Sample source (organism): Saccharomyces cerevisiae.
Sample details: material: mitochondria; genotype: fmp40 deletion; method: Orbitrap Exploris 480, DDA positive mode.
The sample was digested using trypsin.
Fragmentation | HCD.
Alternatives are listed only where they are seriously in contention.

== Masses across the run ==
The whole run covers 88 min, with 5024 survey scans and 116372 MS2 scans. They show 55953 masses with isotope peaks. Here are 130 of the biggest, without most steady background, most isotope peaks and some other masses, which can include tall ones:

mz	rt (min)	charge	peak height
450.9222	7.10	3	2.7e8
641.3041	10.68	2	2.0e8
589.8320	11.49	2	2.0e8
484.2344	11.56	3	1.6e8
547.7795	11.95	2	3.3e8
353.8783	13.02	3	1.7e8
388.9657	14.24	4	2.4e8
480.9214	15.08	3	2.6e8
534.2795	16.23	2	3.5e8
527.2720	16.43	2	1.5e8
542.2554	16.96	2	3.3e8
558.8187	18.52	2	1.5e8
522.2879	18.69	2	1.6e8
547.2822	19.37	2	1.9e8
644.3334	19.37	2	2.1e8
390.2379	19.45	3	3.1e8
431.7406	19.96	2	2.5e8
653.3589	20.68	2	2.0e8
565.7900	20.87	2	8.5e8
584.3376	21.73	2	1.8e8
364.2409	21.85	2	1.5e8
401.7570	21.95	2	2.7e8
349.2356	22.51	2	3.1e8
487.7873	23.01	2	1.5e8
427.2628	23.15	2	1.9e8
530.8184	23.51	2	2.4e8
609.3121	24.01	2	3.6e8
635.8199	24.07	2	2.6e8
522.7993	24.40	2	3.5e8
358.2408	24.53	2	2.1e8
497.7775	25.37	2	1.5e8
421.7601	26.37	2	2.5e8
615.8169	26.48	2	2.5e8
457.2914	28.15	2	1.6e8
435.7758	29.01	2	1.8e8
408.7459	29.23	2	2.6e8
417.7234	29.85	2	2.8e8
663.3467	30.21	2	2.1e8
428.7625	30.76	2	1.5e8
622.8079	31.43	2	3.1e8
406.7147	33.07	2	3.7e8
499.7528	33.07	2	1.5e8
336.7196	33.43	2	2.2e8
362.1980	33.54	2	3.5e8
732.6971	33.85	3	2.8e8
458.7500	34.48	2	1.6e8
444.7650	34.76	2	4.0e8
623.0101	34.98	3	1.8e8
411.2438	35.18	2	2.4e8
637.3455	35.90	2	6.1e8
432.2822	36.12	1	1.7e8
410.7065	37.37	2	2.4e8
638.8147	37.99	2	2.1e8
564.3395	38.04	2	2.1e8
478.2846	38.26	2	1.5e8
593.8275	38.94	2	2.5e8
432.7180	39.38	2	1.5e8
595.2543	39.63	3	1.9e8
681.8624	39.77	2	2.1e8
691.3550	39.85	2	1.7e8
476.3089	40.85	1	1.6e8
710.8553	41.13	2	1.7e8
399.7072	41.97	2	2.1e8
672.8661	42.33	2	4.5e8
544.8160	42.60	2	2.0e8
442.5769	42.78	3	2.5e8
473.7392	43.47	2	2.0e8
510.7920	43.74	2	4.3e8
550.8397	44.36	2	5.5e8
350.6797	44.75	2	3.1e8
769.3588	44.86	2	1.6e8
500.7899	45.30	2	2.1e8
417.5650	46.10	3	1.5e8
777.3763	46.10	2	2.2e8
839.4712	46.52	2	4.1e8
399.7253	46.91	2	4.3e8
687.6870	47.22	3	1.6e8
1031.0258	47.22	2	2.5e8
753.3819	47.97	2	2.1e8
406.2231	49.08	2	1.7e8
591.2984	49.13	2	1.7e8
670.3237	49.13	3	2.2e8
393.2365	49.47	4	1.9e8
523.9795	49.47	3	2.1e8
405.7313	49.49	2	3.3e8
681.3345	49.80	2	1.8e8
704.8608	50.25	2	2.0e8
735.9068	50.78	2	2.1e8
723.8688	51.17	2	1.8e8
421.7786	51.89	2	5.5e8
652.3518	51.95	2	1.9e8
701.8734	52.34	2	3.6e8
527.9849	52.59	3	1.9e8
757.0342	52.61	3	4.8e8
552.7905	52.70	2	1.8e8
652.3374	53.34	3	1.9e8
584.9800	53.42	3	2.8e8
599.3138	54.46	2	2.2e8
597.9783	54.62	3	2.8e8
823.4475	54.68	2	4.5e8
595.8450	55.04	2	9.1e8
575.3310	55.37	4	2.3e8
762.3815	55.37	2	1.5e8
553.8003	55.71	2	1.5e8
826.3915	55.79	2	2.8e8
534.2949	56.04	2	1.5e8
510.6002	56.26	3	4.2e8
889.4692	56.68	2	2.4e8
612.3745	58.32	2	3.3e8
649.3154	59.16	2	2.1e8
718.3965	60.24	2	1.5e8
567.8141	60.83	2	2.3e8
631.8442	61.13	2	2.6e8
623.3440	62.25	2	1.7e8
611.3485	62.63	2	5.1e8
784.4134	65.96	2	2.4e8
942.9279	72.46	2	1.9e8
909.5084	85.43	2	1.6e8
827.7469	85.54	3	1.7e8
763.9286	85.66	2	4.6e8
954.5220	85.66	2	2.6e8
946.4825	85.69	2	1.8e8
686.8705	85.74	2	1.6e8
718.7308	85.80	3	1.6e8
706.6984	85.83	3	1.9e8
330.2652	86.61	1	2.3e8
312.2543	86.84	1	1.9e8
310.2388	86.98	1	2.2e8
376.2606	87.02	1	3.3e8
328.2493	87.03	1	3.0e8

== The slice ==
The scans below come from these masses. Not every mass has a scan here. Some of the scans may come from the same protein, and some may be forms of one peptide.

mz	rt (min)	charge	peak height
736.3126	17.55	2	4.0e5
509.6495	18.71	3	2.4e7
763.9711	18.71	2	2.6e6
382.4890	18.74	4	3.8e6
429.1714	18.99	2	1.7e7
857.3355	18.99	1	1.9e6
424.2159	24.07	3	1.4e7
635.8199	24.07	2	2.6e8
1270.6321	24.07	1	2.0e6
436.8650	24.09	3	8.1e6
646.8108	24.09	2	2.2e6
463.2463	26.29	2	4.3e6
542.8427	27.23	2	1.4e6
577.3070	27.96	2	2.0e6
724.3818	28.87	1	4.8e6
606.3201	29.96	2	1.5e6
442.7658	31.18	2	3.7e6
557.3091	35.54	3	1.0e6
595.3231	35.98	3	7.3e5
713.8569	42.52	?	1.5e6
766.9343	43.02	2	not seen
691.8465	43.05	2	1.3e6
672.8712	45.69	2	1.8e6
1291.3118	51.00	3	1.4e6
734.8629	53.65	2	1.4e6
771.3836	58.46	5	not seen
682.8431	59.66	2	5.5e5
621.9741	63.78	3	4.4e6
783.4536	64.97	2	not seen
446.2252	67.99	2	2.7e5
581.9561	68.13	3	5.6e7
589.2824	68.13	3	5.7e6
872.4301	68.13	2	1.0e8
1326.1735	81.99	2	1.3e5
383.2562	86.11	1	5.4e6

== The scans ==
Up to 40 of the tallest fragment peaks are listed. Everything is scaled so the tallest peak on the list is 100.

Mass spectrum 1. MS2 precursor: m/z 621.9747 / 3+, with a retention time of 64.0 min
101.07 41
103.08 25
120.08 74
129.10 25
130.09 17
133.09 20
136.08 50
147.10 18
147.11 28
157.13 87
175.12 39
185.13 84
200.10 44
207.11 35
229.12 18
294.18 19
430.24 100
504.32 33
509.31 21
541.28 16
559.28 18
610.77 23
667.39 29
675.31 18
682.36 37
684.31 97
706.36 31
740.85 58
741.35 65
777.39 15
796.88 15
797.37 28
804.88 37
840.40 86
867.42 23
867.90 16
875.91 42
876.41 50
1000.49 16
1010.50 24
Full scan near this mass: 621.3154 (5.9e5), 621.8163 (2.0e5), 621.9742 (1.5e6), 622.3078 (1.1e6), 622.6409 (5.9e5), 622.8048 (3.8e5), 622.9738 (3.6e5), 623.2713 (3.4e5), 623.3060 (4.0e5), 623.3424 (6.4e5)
Fragment matches: no assignments
Ranking: none found

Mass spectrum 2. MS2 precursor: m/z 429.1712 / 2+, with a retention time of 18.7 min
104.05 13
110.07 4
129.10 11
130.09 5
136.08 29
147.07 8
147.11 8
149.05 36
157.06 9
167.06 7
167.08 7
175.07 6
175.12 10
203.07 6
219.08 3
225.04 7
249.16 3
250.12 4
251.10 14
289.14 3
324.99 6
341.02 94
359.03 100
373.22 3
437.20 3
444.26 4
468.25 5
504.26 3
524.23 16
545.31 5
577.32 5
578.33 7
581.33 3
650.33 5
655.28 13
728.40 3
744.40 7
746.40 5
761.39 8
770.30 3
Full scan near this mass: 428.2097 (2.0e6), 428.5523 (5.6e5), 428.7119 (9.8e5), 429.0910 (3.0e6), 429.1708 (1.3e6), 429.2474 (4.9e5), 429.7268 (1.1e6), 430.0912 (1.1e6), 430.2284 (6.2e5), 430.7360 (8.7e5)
Fragment matches:
immonium M: 104.05
a2: 175.07
y1: 175.12
b2: 203.07
y2-NH3: 289.14
y3: 437.20
y4: 524.23
y5: 655.28
y6: 770.30
Ranking:
1. SDMSMMR, probability 90%
Source protein: Cytochrome b-c1 complex subunit 1, mitochondrial (COR1, P07256)

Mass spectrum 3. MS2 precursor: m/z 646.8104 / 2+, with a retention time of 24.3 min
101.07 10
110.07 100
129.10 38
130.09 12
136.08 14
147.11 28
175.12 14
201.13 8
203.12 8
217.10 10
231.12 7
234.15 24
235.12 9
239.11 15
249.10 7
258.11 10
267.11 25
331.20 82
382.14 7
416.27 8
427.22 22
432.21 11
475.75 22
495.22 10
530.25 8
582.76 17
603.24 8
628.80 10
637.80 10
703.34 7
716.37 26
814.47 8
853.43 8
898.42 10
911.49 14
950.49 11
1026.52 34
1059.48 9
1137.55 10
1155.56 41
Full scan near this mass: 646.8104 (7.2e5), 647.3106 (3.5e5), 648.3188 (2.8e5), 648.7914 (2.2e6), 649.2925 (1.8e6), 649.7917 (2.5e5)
Fragment matches:
immonium H: 110.07
y1-H2O: 129.10
y1-NH3: 130.09
y1: 147.11
internal SI: 201.13
y2: 234.15
a2: 239.11
b2-H2O: 249.10
b2: 267.11
b3: 382.14
b4: 495.22
b9++: 530.25
prec-H2O++: 637.80
y8: 911.49
y9: 1026.52
b9: 1059.48
y10-H2O: 1137.55
y10: 1155.56
Ranking:
1. HEDLVNSIESK with a sodium ion in place of a proton (+21.982 Da) (unlocalised), probability 90%
Source protein: Cytochrome b-c1 complex subunit 1, mitochondrial (COR1, P07256)

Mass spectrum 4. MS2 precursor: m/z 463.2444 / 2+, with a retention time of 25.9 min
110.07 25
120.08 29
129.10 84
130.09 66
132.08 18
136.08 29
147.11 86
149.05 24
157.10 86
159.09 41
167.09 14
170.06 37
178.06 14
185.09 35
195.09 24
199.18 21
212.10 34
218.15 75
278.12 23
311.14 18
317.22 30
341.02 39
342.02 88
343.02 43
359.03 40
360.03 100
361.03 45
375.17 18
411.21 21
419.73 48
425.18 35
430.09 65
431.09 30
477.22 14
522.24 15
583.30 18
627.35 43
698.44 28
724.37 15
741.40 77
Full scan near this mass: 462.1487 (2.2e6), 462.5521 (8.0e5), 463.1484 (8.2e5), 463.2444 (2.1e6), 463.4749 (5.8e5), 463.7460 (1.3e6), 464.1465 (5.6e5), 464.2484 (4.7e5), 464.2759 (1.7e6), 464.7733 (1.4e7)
Fragment matches:
immonium F: 120.08
y1-H2O: 129.10
y1-NH3: 130.09
immonium Y: 136.08
y1: 147.11
a2: 157.10
b2: 185.09
internal PN: 212.10
y2: 218.15
internal NY: 278.12
internal YF: 311.14
y3: 317.22
internal PNY: 375.17
y7-NH3++: 411.21
y7++: 419.73
internal NYF: 425.18
internal PNYF: 522.24
y5: 627.35
y6-NH3: 724.37
y6: 741.40
Ranking:
1. SPNYFVAK, probability 99%
Source protein: Cytochrome b-c1 complex subunit 1, mitochondrial (COR1, P07256)

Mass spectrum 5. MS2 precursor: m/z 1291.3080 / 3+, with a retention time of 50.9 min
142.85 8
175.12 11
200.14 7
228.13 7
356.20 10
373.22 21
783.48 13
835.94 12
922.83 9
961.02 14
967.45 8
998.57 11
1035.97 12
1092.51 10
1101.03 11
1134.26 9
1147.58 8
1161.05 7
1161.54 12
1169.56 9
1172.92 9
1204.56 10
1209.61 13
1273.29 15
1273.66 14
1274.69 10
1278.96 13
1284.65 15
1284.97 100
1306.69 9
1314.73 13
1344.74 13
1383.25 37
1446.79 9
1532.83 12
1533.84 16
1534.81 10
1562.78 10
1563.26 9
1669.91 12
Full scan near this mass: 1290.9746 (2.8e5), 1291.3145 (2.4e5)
Fragment matches:
y1: 175.12
a2: 200.14
b2: 228.13
b3: 356.20
y3: 373.22
y7: 783.48
b16-NH3++: 967.45
y9: 998.57
b17-NH3++: 1035.97
b18-NH3++: 1092.51
b18++: 1101.03
b19-NH3++: 1161.05
b19-NH3++ 13C: 1161.54
b19++: 1169.56
b20-NH3++: 1204.56
prec-H2O+++: 1284.65
prec-NH3+++: 1284.97
y23++: 1314.73
y12: 1344.74
y24++: 1383.25
y14: 1532.83
y14 13C: 1533.84
Ranking:
1. QVQDFEENDHPNRVLEHLHSTAFQNTPLSLPTR isolated at M+2, probability 75%
2. QVQDFEEN[Deamidated]DHPNRVLEHLHSTAFQNTPLSLPTR isolated at M+1, probability 10%
Deamidation and a 13C precursor both add about 1 Da.
Source protein: Cytochrome b-c1 complex subunit 1, mitochondrial (COR1, P07256)

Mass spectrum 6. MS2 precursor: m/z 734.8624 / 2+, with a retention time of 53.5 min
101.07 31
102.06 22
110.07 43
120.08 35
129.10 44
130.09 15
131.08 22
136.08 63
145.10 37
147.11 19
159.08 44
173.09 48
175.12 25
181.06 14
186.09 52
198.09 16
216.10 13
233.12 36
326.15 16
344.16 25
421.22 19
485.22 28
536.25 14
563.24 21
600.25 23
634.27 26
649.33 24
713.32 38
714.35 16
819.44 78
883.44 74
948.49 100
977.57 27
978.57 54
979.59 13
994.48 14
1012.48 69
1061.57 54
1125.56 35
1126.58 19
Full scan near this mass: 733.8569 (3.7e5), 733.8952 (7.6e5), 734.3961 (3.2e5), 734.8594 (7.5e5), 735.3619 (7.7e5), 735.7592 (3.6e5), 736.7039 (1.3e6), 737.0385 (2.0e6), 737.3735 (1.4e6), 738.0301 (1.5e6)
Fragment matches:
immonium Q: 101.07
immonium E: 102.06
a2: 131.08
immonium Y: 136.08
b2: 159.08
y1: 175.12
b3-H2O: 198.09
b3: 216.10
b4-H2O: 326.15
b4: 344.16
y3-CH4SO: 421.22
y3: 485.22
y4-CH4SO: 536.25
y4: 600.25
y5-CH4SO: 649.33
y5: 713.32
y7-CH4SO: 819.44
y7: 883.44
y8-CH4SO: 948.49
y8-H2O: 994.48
y8: 1012.48
y9-CH4SO: 1061.57
y9: 1125.56
Ranking:
1. GTGQIEGLLDYM[Oxidation]R, probability 99%
Source protein: Cytochrome b-c1 complex subunit 1, mitochondrial (COR1, P07256)

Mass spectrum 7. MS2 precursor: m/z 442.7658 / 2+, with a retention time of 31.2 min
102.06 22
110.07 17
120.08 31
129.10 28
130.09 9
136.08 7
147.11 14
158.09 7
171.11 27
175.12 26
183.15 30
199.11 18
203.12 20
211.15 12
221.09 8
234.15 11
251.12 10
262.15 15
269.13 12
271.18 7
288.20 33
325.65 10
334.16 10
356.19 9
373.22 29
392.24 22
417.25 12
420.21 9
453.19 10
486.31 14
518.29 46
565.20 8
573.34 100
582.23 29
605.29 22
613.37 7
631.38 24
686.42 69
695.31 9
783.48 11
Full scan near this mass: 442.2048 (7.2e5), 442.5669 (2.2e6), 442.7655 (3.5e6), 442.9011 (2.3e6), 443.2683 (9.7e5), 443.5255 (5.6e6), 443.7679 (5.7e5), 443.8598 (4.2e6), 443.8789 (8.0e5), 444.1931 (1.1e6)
Fragment matches:
y1-NH3: 158.09
a2: 171.11
y1: 175.12
internal PL-CO: 183.15
b2: 199.11
internal PL: 211.15
y3-NH3: 356.19
y3: 373.22
y7++: 392.24
y4: 486.31
y5: 573.34
y6: 686.42
y7: 783.48
Ranking:
1. TPLSLPTR, probability 99%
Source protein: Cytochrome b-c1 complex subunit 1, mitochondrial (COR1, P07256)

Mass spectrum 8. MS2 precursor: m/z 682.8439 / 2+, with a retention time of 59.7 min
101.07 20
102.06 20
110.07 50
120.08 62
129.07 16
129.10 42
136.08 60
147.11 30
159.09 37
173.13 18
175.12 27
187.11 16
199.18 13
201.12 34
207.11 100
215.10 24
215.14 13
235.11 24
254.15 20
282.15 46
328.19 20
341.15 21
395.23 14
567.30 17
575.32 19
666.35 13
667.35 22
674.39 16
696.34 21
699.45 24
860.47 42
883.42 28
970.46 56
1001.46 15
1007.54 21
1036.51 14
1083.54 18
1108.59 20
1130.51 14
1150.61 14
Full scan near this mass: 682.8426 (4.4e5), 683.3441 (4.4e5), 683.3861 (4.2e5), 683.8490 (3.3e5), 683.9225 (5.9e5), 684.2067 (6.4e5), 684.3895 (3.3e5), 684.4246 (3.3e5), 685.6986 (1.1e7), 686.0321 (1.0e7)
Fragment matches:
immonium E: 102.06
immonium F: 120.08
y1-H2O: 129.10
y1: 147.11
a3: 254.15
b3: 282.15
b4: 395.23
y8: 883.42
y9: 970.46
y10: 1083.54
Ranking:
1. AN[Ammonia-loss]LLSSSNFEATK, probability 40%
Source protein: Cytochrome b-c1 complex subunit 1, mitochondrial (COR1, P07256), if the peptide is right

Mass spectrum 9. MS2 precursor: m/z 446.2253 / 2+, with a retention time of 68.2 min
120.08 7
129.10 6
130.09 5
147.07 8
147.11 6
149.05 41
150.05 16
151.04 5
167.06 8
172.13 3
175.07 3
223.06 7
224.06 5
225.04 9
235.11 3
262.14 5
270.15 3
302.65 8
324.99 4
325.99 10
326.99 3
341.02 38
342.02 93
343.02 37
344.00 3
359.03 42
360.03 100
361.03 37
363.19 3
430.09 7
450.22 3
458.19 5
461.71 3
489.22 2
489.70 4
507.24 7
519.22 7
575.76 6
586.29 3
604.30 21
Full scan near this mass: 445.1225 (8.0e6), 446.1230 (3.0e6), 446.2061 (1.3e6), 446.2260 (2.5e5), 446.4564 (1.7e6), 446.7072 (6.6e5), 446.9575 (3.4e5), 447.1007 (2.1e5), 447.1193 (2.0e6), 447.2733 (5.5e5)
Fragment matches:
y1-H2O: 129.10
y1-NH3: 130.09
y1: 147.11
b2: 175.07
y2: 262.14
b3-H2O: 270.15
y6++: 302.65
y3: 363.19
y4: 450.22
y5: 507.24
y6-H2O: 586.29
y6: 604.30
Ranking:
1. SSLPGSTDK, probability 90%
Source protein: Cytochrome b-c1 complex subunit 1, mitochondrial (COR1, P07256)

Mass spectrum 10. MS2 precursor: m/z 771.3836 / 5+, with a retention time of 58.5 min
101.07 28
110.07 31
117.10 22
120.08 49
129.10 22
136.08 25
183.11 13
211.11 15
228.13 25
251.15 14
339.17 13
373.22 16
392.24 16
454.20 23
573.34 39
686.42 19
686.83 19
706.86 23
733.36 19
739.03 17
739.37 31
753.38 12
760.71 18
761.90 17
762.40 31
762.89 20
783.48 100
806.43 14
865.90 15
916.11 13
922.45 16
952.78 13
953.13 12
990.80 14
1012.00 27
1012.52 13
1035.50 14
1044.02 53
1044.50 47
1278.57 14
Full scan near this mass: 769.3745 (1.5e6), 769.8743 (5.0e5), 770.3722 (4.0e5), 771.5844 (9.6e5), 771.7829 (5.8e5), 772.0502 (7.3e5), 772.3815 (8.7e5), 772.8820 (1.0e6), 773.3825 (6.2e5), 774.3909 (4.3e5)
Compared with scan 7, the neutral mass is about 2968.36 Da heavier. The peaks in common include scan 7's y3, y5, y6, y7 and y7++.
Fragment matches:
immonium Q: 101.07
immonium H: 110.07
immonium F: 120.08
a2: 183.11
b2: 211.11
b3: 339.17
y3: 373.22
y7++: 392.24
b4: 454.20
y5: 573.34
y6: 686.42
y7: 783.48
y21+++: 806.43
Ranking:
1. [Gln->pyro-Glu]-QVQDFEENDHPNRVLEHLHSTAFQNTPLSLPTR, probability 90%
Source protein: Cytochrome b-c1 complex subunit 1, mitochondrial (COR1, P07256)

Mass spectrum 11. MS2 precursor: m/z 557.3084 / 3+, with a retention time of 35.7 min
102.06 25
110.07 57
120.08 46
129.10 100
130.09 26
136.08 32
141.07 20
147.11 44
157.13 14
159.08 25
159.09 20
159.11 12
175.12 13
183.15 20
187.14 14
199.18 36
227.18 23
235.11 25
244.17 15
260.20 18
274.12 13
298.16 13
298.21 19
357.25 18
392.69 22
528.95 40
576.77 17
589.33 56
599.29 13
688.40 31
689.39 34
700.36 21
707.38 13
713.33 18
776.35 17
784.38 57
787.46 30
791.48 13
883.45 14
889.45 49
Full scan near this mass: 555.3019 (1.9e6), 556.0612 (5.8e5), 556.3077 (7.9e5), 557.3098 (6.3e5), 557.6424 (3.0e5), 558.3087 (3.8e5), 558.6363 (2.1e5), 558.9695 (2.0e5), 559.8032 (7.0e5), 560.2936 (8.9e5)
Fragment matches:
immonium H: 110.07
immonium F: 120.08
y1-H2O: 129.10
y1-NH3: 130.09
y1: 147.11
y2: 260.20
internal VVV: 298.21
b7++: 392.69
y6: 589.33
b5: 599.29
y7: 688.40
b6: 713.33
b7: 784.38
y8: 787.46
b8: 883.45
Ranking:
1. HFLNSNAVVVGTGNIK, probability 99%
Source protein: Cytochrome b-c1 complex subunit 1, mitochondrial (COR1, P07256)

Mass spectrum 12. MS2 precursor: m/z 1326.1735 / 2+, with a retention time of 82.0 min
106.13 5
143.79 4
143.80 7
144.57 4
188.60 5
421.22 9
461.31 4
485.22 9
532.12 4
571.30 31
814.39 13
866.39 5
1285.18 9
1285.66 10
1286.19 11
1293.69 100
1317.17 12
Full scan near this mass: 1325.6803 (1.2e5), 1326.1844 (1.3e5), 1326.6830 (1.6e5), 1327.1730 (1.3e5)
Fragment matches:
y3-CH4SO: 421.22
y3: 485.22
b4: 571.30
b6: 814.39
y7-NH3: 866.39
prec-NH3++: 1317.17
Ranking:
1. RLWDQDIAIAGTGQIEGLLDYM[Oxidation]R isolated at M+1, probability 60%
Source protein: Cytochrome b-c1 complex subunit 1, mitochondrial (COR1, P07256), if the peptide is right

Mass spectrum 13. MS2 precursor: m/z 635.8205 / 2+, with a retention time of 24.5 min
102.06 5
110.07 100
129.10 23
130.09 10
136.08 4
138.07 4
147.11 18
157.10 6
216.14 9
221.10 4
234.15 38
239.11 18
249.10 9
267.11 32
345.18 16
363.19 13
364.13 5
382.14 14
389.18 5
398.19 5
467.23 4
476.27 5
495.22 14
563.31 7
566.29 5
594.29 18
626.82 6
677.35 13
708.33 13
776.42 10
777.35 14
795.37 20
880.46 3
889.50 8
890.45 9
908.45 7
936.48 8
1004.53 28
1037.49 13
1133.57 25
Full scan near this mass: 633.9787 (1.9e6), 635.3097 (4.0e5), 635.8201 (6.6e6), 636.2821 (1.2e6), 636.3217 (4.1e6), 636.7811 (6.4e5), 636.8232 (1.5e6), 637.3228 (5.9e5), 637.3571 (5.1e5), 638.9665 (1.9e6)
Against scan 3, this peptide measures about 21.98 Da lighter. Shared peaks include scan 3's b2, b3, b4, y1 and y2. Shifted by that mass: scan 3's b9 to 1037.49, y8 to 889.50, y9 to 1004.53, y10 to 1133.57.
Fragment matches:
immonium E: 102.06
immonium H: 110.07
y1-H2O: 129.10
y1-NH3: 130.09
y1: 147.11
y2-H2O: 216.14
y2: 234.15
a2: 239.11
b2-H2O: 249.10
b2: 267.11
y3-H2O: 345.18
y3: 363.19
b3-H2O: 364.13
b3: 382.14
b7-H2O++: 389.18
b7++: 398.19
a4: 467.23
y4: 476.27
b4: 495.22
y5: 563.31
a5: 566.29
b5: 594.29
prec-H2O++: 626.82
y6: 677.35
b6: 708.33
y7: 776.42
b7-H2O: 777.35
b7: 795.37
a8: 880.46
y8: 889.50
b8-H2O: 890.45
b8: 908.45
y9: 1004.53
b9: 1037.49
y10: 1133.57
Ranking:
1. HEDLVNSIESK, probability 99%
Source protein: Cytochrome b-c1 complex subunit 1, mitochondrial (COR1, P07256)

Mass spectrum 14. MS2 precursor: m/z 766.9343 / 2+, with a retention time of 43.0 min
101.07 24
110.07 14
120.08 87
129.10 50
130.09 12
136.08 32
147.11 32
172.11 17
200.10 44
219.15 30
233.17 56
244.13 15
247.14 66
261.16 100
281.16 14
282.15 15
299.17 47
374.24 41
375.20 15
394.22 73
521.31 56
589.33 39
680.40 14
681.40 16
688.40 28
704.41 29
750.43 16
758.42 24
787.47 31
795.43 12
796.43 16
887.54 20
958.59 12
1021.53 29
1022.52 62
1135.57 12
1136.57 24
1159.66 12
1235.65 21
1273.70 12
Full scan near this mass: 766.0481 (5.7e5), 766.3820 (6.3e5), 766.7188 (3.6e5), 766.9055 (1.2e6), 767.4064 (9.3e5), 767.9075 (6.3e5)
Against scan 11, the neutral mass is about 137.05 Da lighter. Recurring here: that scan's y1, y6, y7 and y8.
Fragment matches:
immonium F: 120.08
y1-H2O: 129.10
y1-NH3: 130.09
y1: 147.11
a2: 233.17
b2: 261.16
y3: 374.24
b3: 375.20
y6: 589.33
y7: 688.40
prec-NH3++: 758.42
y8: 787.47
Ranking:
1. FLNSNAVVVGTGNIK, probability 90%
Source protein: Cytochrome b-c1 complex subunit 1, mitochondrial (COR1, P07256)

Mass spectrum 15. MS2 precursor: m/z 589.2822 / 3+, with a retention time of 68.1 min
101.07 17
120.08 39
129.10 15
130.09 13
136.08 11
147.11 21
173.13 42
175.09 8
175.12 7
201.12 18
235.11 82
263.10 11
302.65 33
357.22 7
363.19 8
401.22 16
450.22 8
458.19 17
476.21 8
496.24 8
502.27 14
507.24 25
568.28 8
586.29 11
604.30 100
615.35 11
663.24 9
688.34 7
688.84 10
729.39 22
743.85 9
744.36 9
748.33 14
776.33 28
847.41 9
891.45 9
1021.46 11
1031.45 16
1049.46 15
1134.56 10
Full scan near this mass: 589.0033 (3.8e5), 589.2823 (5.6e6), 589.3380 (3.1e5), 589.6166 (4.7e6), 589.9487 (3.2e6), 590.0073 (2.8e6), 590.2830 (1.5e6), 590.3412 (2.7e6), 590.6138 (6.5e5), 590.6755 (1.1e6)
Fragment matches: no assignments
Ranking: none found

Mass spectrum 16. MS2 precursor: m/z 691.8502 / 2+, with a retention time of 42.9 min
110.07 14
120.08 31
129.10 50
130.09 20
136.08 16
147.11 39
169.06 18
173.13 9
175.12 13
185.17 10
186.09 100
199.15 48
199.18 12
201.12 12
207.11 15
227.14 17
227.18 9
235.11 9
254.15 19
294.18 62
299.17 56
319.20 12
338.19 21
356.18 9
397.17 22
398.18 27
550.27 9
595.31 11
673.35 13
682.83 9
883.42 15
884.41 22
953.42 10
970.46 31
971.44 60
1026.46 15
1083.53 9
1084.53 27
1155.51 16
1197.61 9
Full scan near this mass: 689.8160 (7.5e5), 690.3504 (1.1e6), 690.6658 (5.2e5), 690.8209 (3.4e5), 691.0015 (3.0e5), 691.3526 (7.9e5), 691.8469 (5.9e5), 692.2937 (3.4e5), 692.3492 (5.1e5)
Fragment matches:
immonium F: 120.08
y1-H2O: 129.10
y1-NH3: 130.09
y1: 147.11
b2-NH3: 169.06
internal LS-CO: 173.13
b2: 186.09
internal LL-CO: 199.18
internal LS: 201.12
internal LL: 227.18
b3: 299.17
y3: 319.20
y5: 595.31
b7: 673.35
prec-H2O++: 682.83
y8: 884.41
y9-H2O: 953.42
y9: 971.44
y10: 1084.53
y11: 1197.61
Ranking:
1. ANLLSSSN[Deamidated]FEATK, probability 90%
Source protein: Cytochrome b-c1 complex subunit 1, mitochondrial (COR1, P07256)

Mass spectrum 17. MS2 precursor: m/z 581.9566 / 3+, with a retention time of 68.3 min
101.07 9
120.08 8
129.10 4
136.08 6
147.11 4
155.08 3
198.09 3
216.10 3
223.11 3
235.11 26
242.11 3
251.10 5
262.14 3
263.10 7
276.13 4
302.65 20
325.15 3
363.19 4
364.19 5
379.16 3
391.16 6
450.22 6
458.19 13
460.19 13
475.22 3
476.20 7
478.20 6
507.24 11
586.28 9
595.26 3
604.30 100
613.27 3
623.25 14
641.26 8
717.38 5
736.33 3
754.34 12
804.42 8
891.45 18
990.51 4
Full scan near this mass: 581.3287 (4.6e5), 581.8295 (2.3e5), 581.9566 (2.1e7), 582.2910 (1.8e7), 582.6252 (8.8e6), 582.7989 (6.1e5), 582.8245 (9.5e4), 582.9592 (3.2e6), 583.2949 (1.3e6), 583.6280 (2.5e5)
Relative to scan 9, the neutral mass is about 852.41 Da heavier. Shared peaks include that scan's y1, y2, y3, y4, y5, y6 and y6++.
Fragment matches:
immonium Q: 101.07
immonium F: 120.08
y1-H2O: 129.10
immonium Y: 136.08
y1: 147.11
internal PG: 155.08
internal QS-H2O: 198.09
internal QS: 216.10
internal SY-CO: 223.11
a2: 235.11
internal PGS: 242.11
internal SY: 251.10
y2: 262.14
b2: 263.10
internal FQ: 276.13
y6++: 302.65
y3: 363.19
internal SYI: 364.19
internal QSY: 379.16
b3: 391.16
y4: 450.22
internal PGSTD: 458.19
b4-H2O: 460.19
b4: 478.20
y5: 507.24
y6-H2O: 586.28
y6: 604.30
a5: 613.27
b5-H2O: 623.25
b5: 641.26
y7: 717.38
b6-H2O: 736.33
b6: 754.34
y8: 804.42
y9: 891.45
y10: 990.51
Ranking:
1. DFQSYIVSSLPGSTDK, probability 99%
Source protein: Cytochrome b-c1 complex subunit 1, mitochondrial (COR1, P07256)

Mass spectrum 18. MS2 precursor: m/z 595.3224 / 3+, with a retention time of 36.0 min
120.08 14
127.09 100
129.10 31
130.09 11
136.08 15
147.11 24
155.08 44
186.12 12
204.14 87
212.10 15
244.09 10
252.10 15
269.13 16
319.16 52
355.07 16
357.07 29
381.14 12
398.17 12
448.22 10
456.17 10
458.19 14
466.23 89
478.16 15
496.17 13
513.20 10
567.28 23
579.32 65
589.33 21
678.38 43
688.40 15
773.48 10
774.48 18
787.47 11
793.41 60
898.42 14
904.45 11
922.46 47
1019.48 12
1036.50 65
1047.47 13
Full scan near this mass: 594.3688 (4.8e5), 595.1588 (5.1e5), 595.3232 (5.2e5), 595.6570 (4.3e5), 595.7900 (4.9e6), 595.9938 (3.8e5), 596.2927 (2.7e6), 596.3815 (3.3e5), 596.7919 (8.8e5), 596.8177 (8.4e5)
Compared with scan 11, the neutral mass is about 114.04 Da heavier. The peaks in common include scan 11's y1, y6, y7 and y8. Moved by the same mass: that scan's b7 to 898.42 (b8 here).
Fragment matches:
immonium F: 120.08
y1-H2O: 129.10
y1-NH3: 130.09
y1: 147.11
y6: 589.33
y7: 688.40
y8: 787.47
b8: 898.42
Ranking:
1. NHFLNSNAVVVGTGNIK, probability 90%
Source protein: Cytochrome b-c1 complex subunit 1, mitochondrial (COR1, P07256)

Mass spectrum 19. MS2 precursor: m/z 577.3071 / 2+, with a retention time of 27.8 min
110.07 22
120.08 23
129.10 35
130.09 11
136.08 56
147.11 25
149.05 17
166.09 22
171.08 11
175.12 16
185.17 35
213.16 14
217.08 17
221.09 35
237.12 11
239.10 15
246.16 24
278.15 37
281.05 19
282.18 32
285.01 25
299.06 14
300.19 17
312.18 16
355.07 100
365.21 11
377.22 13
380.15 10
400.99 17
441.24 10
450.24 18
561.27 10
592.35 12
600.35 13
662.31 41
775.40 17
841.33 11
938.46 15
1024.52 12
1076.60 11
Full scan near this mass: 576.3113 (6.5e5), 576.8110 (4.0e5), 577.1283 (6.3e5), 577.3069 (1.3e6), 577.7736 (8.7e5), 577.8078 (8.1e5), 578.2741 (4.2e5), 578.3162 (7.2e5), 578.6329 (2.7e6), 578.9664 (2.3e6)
Fragment matches:
immonium H: 110.07
immonium F: 120.08
y1: 166.09
a2: 185.17
b2: 213.16
y2: 237.12
b6++: 365.21
b8-H2O++: 450.24
b5: 592.35
Ranking:
1. VLEHLHSTAF, probability 80%
Source protein: Cytochrome b-c1 complex subunit 1, mitochondrial (COR1, P07256), if the peptide is right

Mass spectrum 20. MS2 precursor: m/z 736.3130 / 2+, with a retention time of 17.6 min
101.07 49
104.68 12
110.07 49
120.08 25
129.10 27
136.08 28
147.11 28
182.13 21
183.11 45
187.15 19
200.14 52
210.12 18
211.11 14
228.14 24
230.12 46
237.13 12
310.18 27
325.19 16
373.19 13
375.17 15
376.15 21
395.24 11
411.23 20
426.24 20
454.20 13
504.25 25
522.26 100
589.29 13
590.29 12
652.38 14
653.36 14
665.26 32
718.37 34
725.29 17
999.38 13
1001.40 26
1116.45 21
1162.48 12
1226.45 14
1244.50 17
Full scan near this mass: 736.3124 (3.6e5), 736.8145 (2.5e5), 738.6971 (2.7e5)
Fragment matches:
a1: 101.07
immonium H: 110.07
immonium F: 120.08
a2: 200.14
b2-H2O: 210.12
b2-NH3: 211.11
b2: 228.14
y2: 230.12
b4-NH3: 454.20
y6: 725.29
y8: 1001.40
y9: 1116.45
y10-H2O: 1226.45
y10: 1244.50
Ranking:
1. QVQDFEENDHPN, probability 90%
Source protein: Cytochrome b-c1 complex subunit 1, mitochondrial (COR1, P07256)

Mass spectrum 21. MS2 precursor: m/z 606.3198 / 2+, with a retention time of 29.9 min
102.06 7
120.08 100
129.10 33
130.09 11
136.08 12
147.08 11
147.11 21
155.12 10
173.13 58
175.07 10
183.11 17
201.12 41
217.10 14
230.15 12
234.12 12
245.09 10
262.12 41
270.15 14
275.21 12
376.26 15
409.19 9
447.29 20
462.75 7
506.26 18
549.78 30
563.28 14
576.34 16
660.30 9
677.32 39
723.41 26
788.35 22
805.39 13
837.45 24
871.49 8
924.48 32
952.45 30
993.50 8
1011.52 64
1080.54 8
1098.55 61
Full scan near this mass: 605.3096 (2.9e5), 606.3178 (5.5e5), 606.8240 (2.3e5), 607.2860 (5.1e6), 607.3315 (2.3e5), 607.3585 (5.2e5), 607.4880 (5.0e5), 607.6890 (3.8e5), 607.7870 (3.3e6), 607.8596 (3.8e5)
Fragment matches:
immonium E: 102.06
immonium F: 120.08
y1-H2O: 129.10
y1-NH3: 130.09
internal SS-CO: 147.08
y1: 147.11
a2: 173.13
internal SS: 175.07
b2-H2O: 183.11
b2: 201.12
internal TK: 230.15
internal NF-CO: 234.12
internal NF: 262.12
b3-H2O: 270.15
y2: 275.21
y3: 376.26
y4: 447.29
y8++: 462.75
y9++: 506.26
y10++: 549.78
y5: 576.34
y6: 723.41
y7: 837.45
y8: 924.48
y9-H2O: 993.50
y9: 1011.52
y10-H2O: 1080.54
y10: 1098.55
Ranking:
1. LSSSNFEATKK, probability 99%
Source protein: Cytochrome b-c1 complex subunit 1, mitochondrial (COR1, P07256)

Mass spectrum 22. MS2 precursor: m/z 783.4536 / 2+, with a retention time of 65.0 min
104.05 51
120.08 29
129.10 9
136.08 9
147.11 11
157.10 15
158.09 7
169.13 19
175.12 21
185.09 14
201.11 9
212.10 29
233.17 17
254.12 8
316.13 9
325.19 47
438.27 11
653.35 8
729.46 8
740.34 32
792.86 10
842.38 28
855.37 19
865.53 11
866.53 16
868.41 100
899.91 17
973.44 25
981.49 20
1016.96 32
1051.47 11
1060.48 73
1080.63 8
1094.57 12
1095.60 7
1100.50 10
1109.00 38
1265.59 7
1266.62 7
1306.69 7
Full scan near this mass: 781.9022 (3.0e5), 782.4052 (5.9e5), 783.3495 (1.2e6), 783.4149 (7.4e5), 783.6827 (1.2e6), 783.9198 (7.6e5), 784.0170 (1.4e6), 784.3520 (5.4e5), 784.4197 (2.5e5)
Fragment matches:
y1-H2O: 129.10
y1: 147.11
a2: 169.13
y7: 729.46
b13: 1306.69
Ranking:
1. PVNDANLLGAEVLIK, probability 45%
Source protein: Cytochrome b-c1 complex subunit 1, mitochondrial (COR1, P07256), if the peptide is right

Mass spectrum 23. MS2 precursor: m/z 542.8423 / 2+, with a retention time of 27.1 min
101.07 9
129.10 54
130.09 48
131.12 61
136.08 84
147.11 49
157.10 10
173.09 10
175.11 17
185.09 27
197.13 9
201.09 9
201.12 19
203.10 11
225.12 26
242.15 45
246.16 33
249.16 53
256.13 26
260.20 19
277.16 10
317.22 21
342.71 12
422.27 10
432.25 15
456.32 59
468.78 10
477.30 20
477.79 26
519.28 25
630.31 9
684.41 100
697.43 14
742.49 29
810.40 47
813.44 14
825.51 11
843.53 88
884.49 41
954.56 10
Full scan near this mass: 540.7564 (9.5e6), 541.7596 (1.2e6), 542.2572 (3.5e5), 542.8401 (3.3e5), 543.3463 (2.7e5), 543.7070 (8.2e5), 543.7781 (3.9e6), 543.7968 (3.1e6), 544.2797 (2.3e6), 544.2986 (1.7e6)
Fragment matches:
immonium Q: 101.07
y1-H2O: 129.10
y1-NH3: 130.09
y1: 147.11
b2-NH3: 225.12
b2: 242.15
y2: 260.20
y8++: 422.27
y4: 456.32
y9-H2O++: 477.30
y9-NH3++: 477.79
y7: 742.49
y8: 843.53
y9-NH3: 954.56
Ranking:
1. LQTGTKPVLK, probability 99%
Source protein: Cytochrome b-c1 complex subunit 1, mitochondrial (COR1, P07256)

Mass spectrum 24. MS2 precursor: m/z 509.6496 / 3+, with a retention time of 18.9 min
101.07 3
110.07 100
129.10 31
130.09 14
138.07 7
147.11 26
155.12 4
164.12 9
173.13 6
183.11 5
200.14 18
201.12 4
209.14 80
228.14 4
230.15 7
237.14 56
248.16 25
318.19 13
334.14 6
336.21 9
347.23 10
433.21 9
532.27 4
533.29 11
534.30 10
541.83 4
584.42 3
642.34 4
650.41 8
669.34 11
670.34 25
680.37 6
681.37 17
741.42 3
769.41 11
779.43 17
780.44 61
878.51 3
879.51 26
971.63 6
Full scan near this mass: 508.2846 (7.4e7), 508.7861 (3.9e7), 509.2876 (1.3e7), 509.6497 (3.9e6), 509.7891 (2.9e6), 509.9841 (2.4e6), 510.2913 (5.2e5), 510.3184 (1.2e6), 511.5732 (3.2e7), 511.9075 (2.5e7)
Fragment matches:
immonium Q: 101.07
y1-H2O: 129.10
y1-NH3: 130.09
y1: 147.11
a2: 200.14
b2: 228.14
y10-NH3++: 541.83
y5: 584.42
y12++: 650.41
y9: 971.63
Ranking:
1. NLSLQTGTKPVLKK, probability 90%
Source protein: Cytochrome b-c1 complex subunit 1, mitochondrial (COR1, P07256)

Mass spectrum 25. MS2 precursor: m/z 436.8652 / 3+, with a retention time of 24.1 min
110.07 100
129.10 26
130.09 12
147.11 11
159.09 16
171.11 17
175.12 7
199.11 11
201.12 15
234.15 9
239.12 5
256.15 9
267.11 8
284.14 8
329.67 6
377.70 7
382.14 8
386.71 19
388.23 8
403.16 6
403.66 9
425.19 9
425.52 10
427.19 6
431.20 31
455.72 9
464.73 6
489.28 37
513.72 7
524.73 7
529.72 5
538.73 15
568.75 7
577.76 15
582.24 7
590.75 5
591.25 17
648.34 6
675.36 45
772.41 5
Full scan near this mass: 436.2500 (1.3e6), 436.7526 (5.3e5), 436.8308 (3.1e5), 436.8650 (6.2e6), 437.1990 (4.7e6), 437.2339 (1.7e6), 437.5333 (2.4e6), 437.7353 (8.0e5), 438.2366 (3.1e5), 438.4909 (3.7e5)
Fragment matches: no assignments
Ranking: no peptide assigned

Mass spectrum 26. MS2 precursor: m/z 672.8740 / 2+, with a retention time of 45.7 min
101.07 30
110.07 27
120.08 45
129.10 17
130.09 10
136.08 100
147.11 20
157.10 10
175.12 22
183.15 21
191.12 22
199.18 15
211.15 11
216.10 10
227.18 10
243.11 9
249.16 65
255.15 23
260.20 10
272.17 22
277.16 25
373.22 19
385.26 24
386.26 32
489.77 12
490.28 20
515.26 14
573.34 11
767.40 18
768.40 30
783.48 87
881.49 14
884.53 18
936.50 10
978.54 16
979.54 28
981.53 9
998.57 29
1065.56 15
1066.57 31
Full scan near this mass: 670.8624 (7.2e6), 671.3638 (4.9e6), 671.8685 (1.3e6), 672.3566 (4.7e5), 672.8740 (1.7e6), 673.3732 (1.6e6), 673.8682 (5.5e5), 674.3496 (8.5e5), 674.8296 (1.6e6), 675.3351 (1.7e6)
Compared with scan 7, the neutral mass is about 460.22 Da heavier. Shared peaks include scan 7's y1, y3, y5 and y7.
Fragment matches:
immonium Q: 101.07
immonium F: 120.08
y1: 175.12
a2: 191.12
y3: 373.22
y5: 573.34
y7: 783.48
y8: 884.53
y9-NH3: 981.53
y9: 998.57
Ranking:
1. AFQNTPLSLPTR, probability 98%
Source protein: Cytochrome b-c1 complex subunit 1, mitochondrial (COR1, P07256)

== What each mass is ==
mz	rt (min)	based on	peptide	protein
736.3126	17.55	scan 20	QVQDFEENDHPN	COR1
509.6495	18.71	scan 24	NLSLQTGTKPVLKK	COR1
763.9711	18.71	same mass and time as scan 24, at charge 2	NLSLQTGTKPVLKK	COR1
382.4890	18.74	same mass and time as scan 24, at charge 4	NLSLQTGTKPVLKK	COR1
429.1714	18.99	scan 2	SDMSMMR	COR1
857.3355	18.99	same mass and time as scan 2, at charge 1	SDMSMMR	COR1
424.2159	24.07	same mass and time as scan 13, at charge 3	HEDLVNSIESK	COR1
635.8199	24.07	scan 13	HEDLVNSIESK	COR1
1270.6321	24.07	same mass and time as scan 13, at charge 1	HEDLVNSIESK	COR1
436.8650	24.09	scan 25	unlabelled	-
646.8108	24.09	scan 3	HEDLVNSIESK with a sodium ion in place of a proton (+21.982 Da); the site is not settled	COR1
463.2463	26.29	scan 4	SPNYFVAK	COR1
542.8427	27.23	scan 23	LQTGTKPVLK	COR1
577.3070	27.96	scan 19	VLEHLHSTAF (uncertain)	COR1, if the peptide is right
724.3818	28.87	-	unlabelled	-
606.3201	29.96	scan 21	LSSSNFEATKK	COR1
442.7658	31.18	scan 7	TPLSLPTR	COR1
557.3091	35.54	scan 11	HFLNSNAVVVGTGNIK	COR1
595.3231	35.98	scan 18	NHFLNSNAVVVGTGNIK	COR1
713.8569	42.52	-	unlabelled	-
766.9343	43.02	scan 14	FLNSNAVVVGTGNIK	COR1
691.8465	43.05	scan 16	ANLLSSSN[Deamidated]FEATK	COR1
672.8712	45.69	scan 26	AFQNTPLSLPTR	COR1
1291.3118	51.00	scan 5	QVQDFEENDHPNRVLEHLHSTAFQNTPLSLPTR isolated at M+2 (uncertain)	COR1
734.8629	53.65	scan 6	GTGQIEGLLDYM[Oxidation]R	COR1
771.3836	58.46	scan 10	[Gln->pyro-Glu]-QVQDFEENDHPNRVLEHLHSTAFQNTPLSLPTR	COR1
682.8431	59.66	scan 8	AN[Ammonia-loss]LLSSSNFEATK (only a guess)	COR1, if the peptide is right
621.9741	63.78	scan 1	unlabelled	-
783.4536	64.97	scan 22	PVNDANLLGAEVLIK (only a guess)	COR1, if the peptide is right
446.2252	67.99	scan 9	SSLPGSTDK	COR1
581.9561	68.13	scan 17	DFQSYIVSSLPGSTDK	COR1
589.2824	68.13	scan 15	unlabelled	-
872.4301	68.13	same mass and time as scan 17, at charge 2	DFQSYIVSSLPGSTDK	COR1
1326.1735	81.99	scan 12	RLWDQDIAIAGTGQIEGLLDYM[Oxidation]R isolated at M+1 (uncertain)	COR1, if the peptide is right
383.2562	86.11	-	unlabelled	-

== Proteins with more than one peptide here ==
- Scans 2, 3, 4, 5, 6, 7, 9, 10, 11, 13, 14, 16, 17, 18, 20, 21, 23, 24 and 26: 17 peptides of Cytochrome b-c1 complex subunit 1, mitochondrial (COR1, P07256). These scans cover residues 100-115, 129-142, 147-179, 199-240, 272-279, 435-447 and 450-456 of its 457 residues. Scans 8, 12, 19 and 22 may belong here too.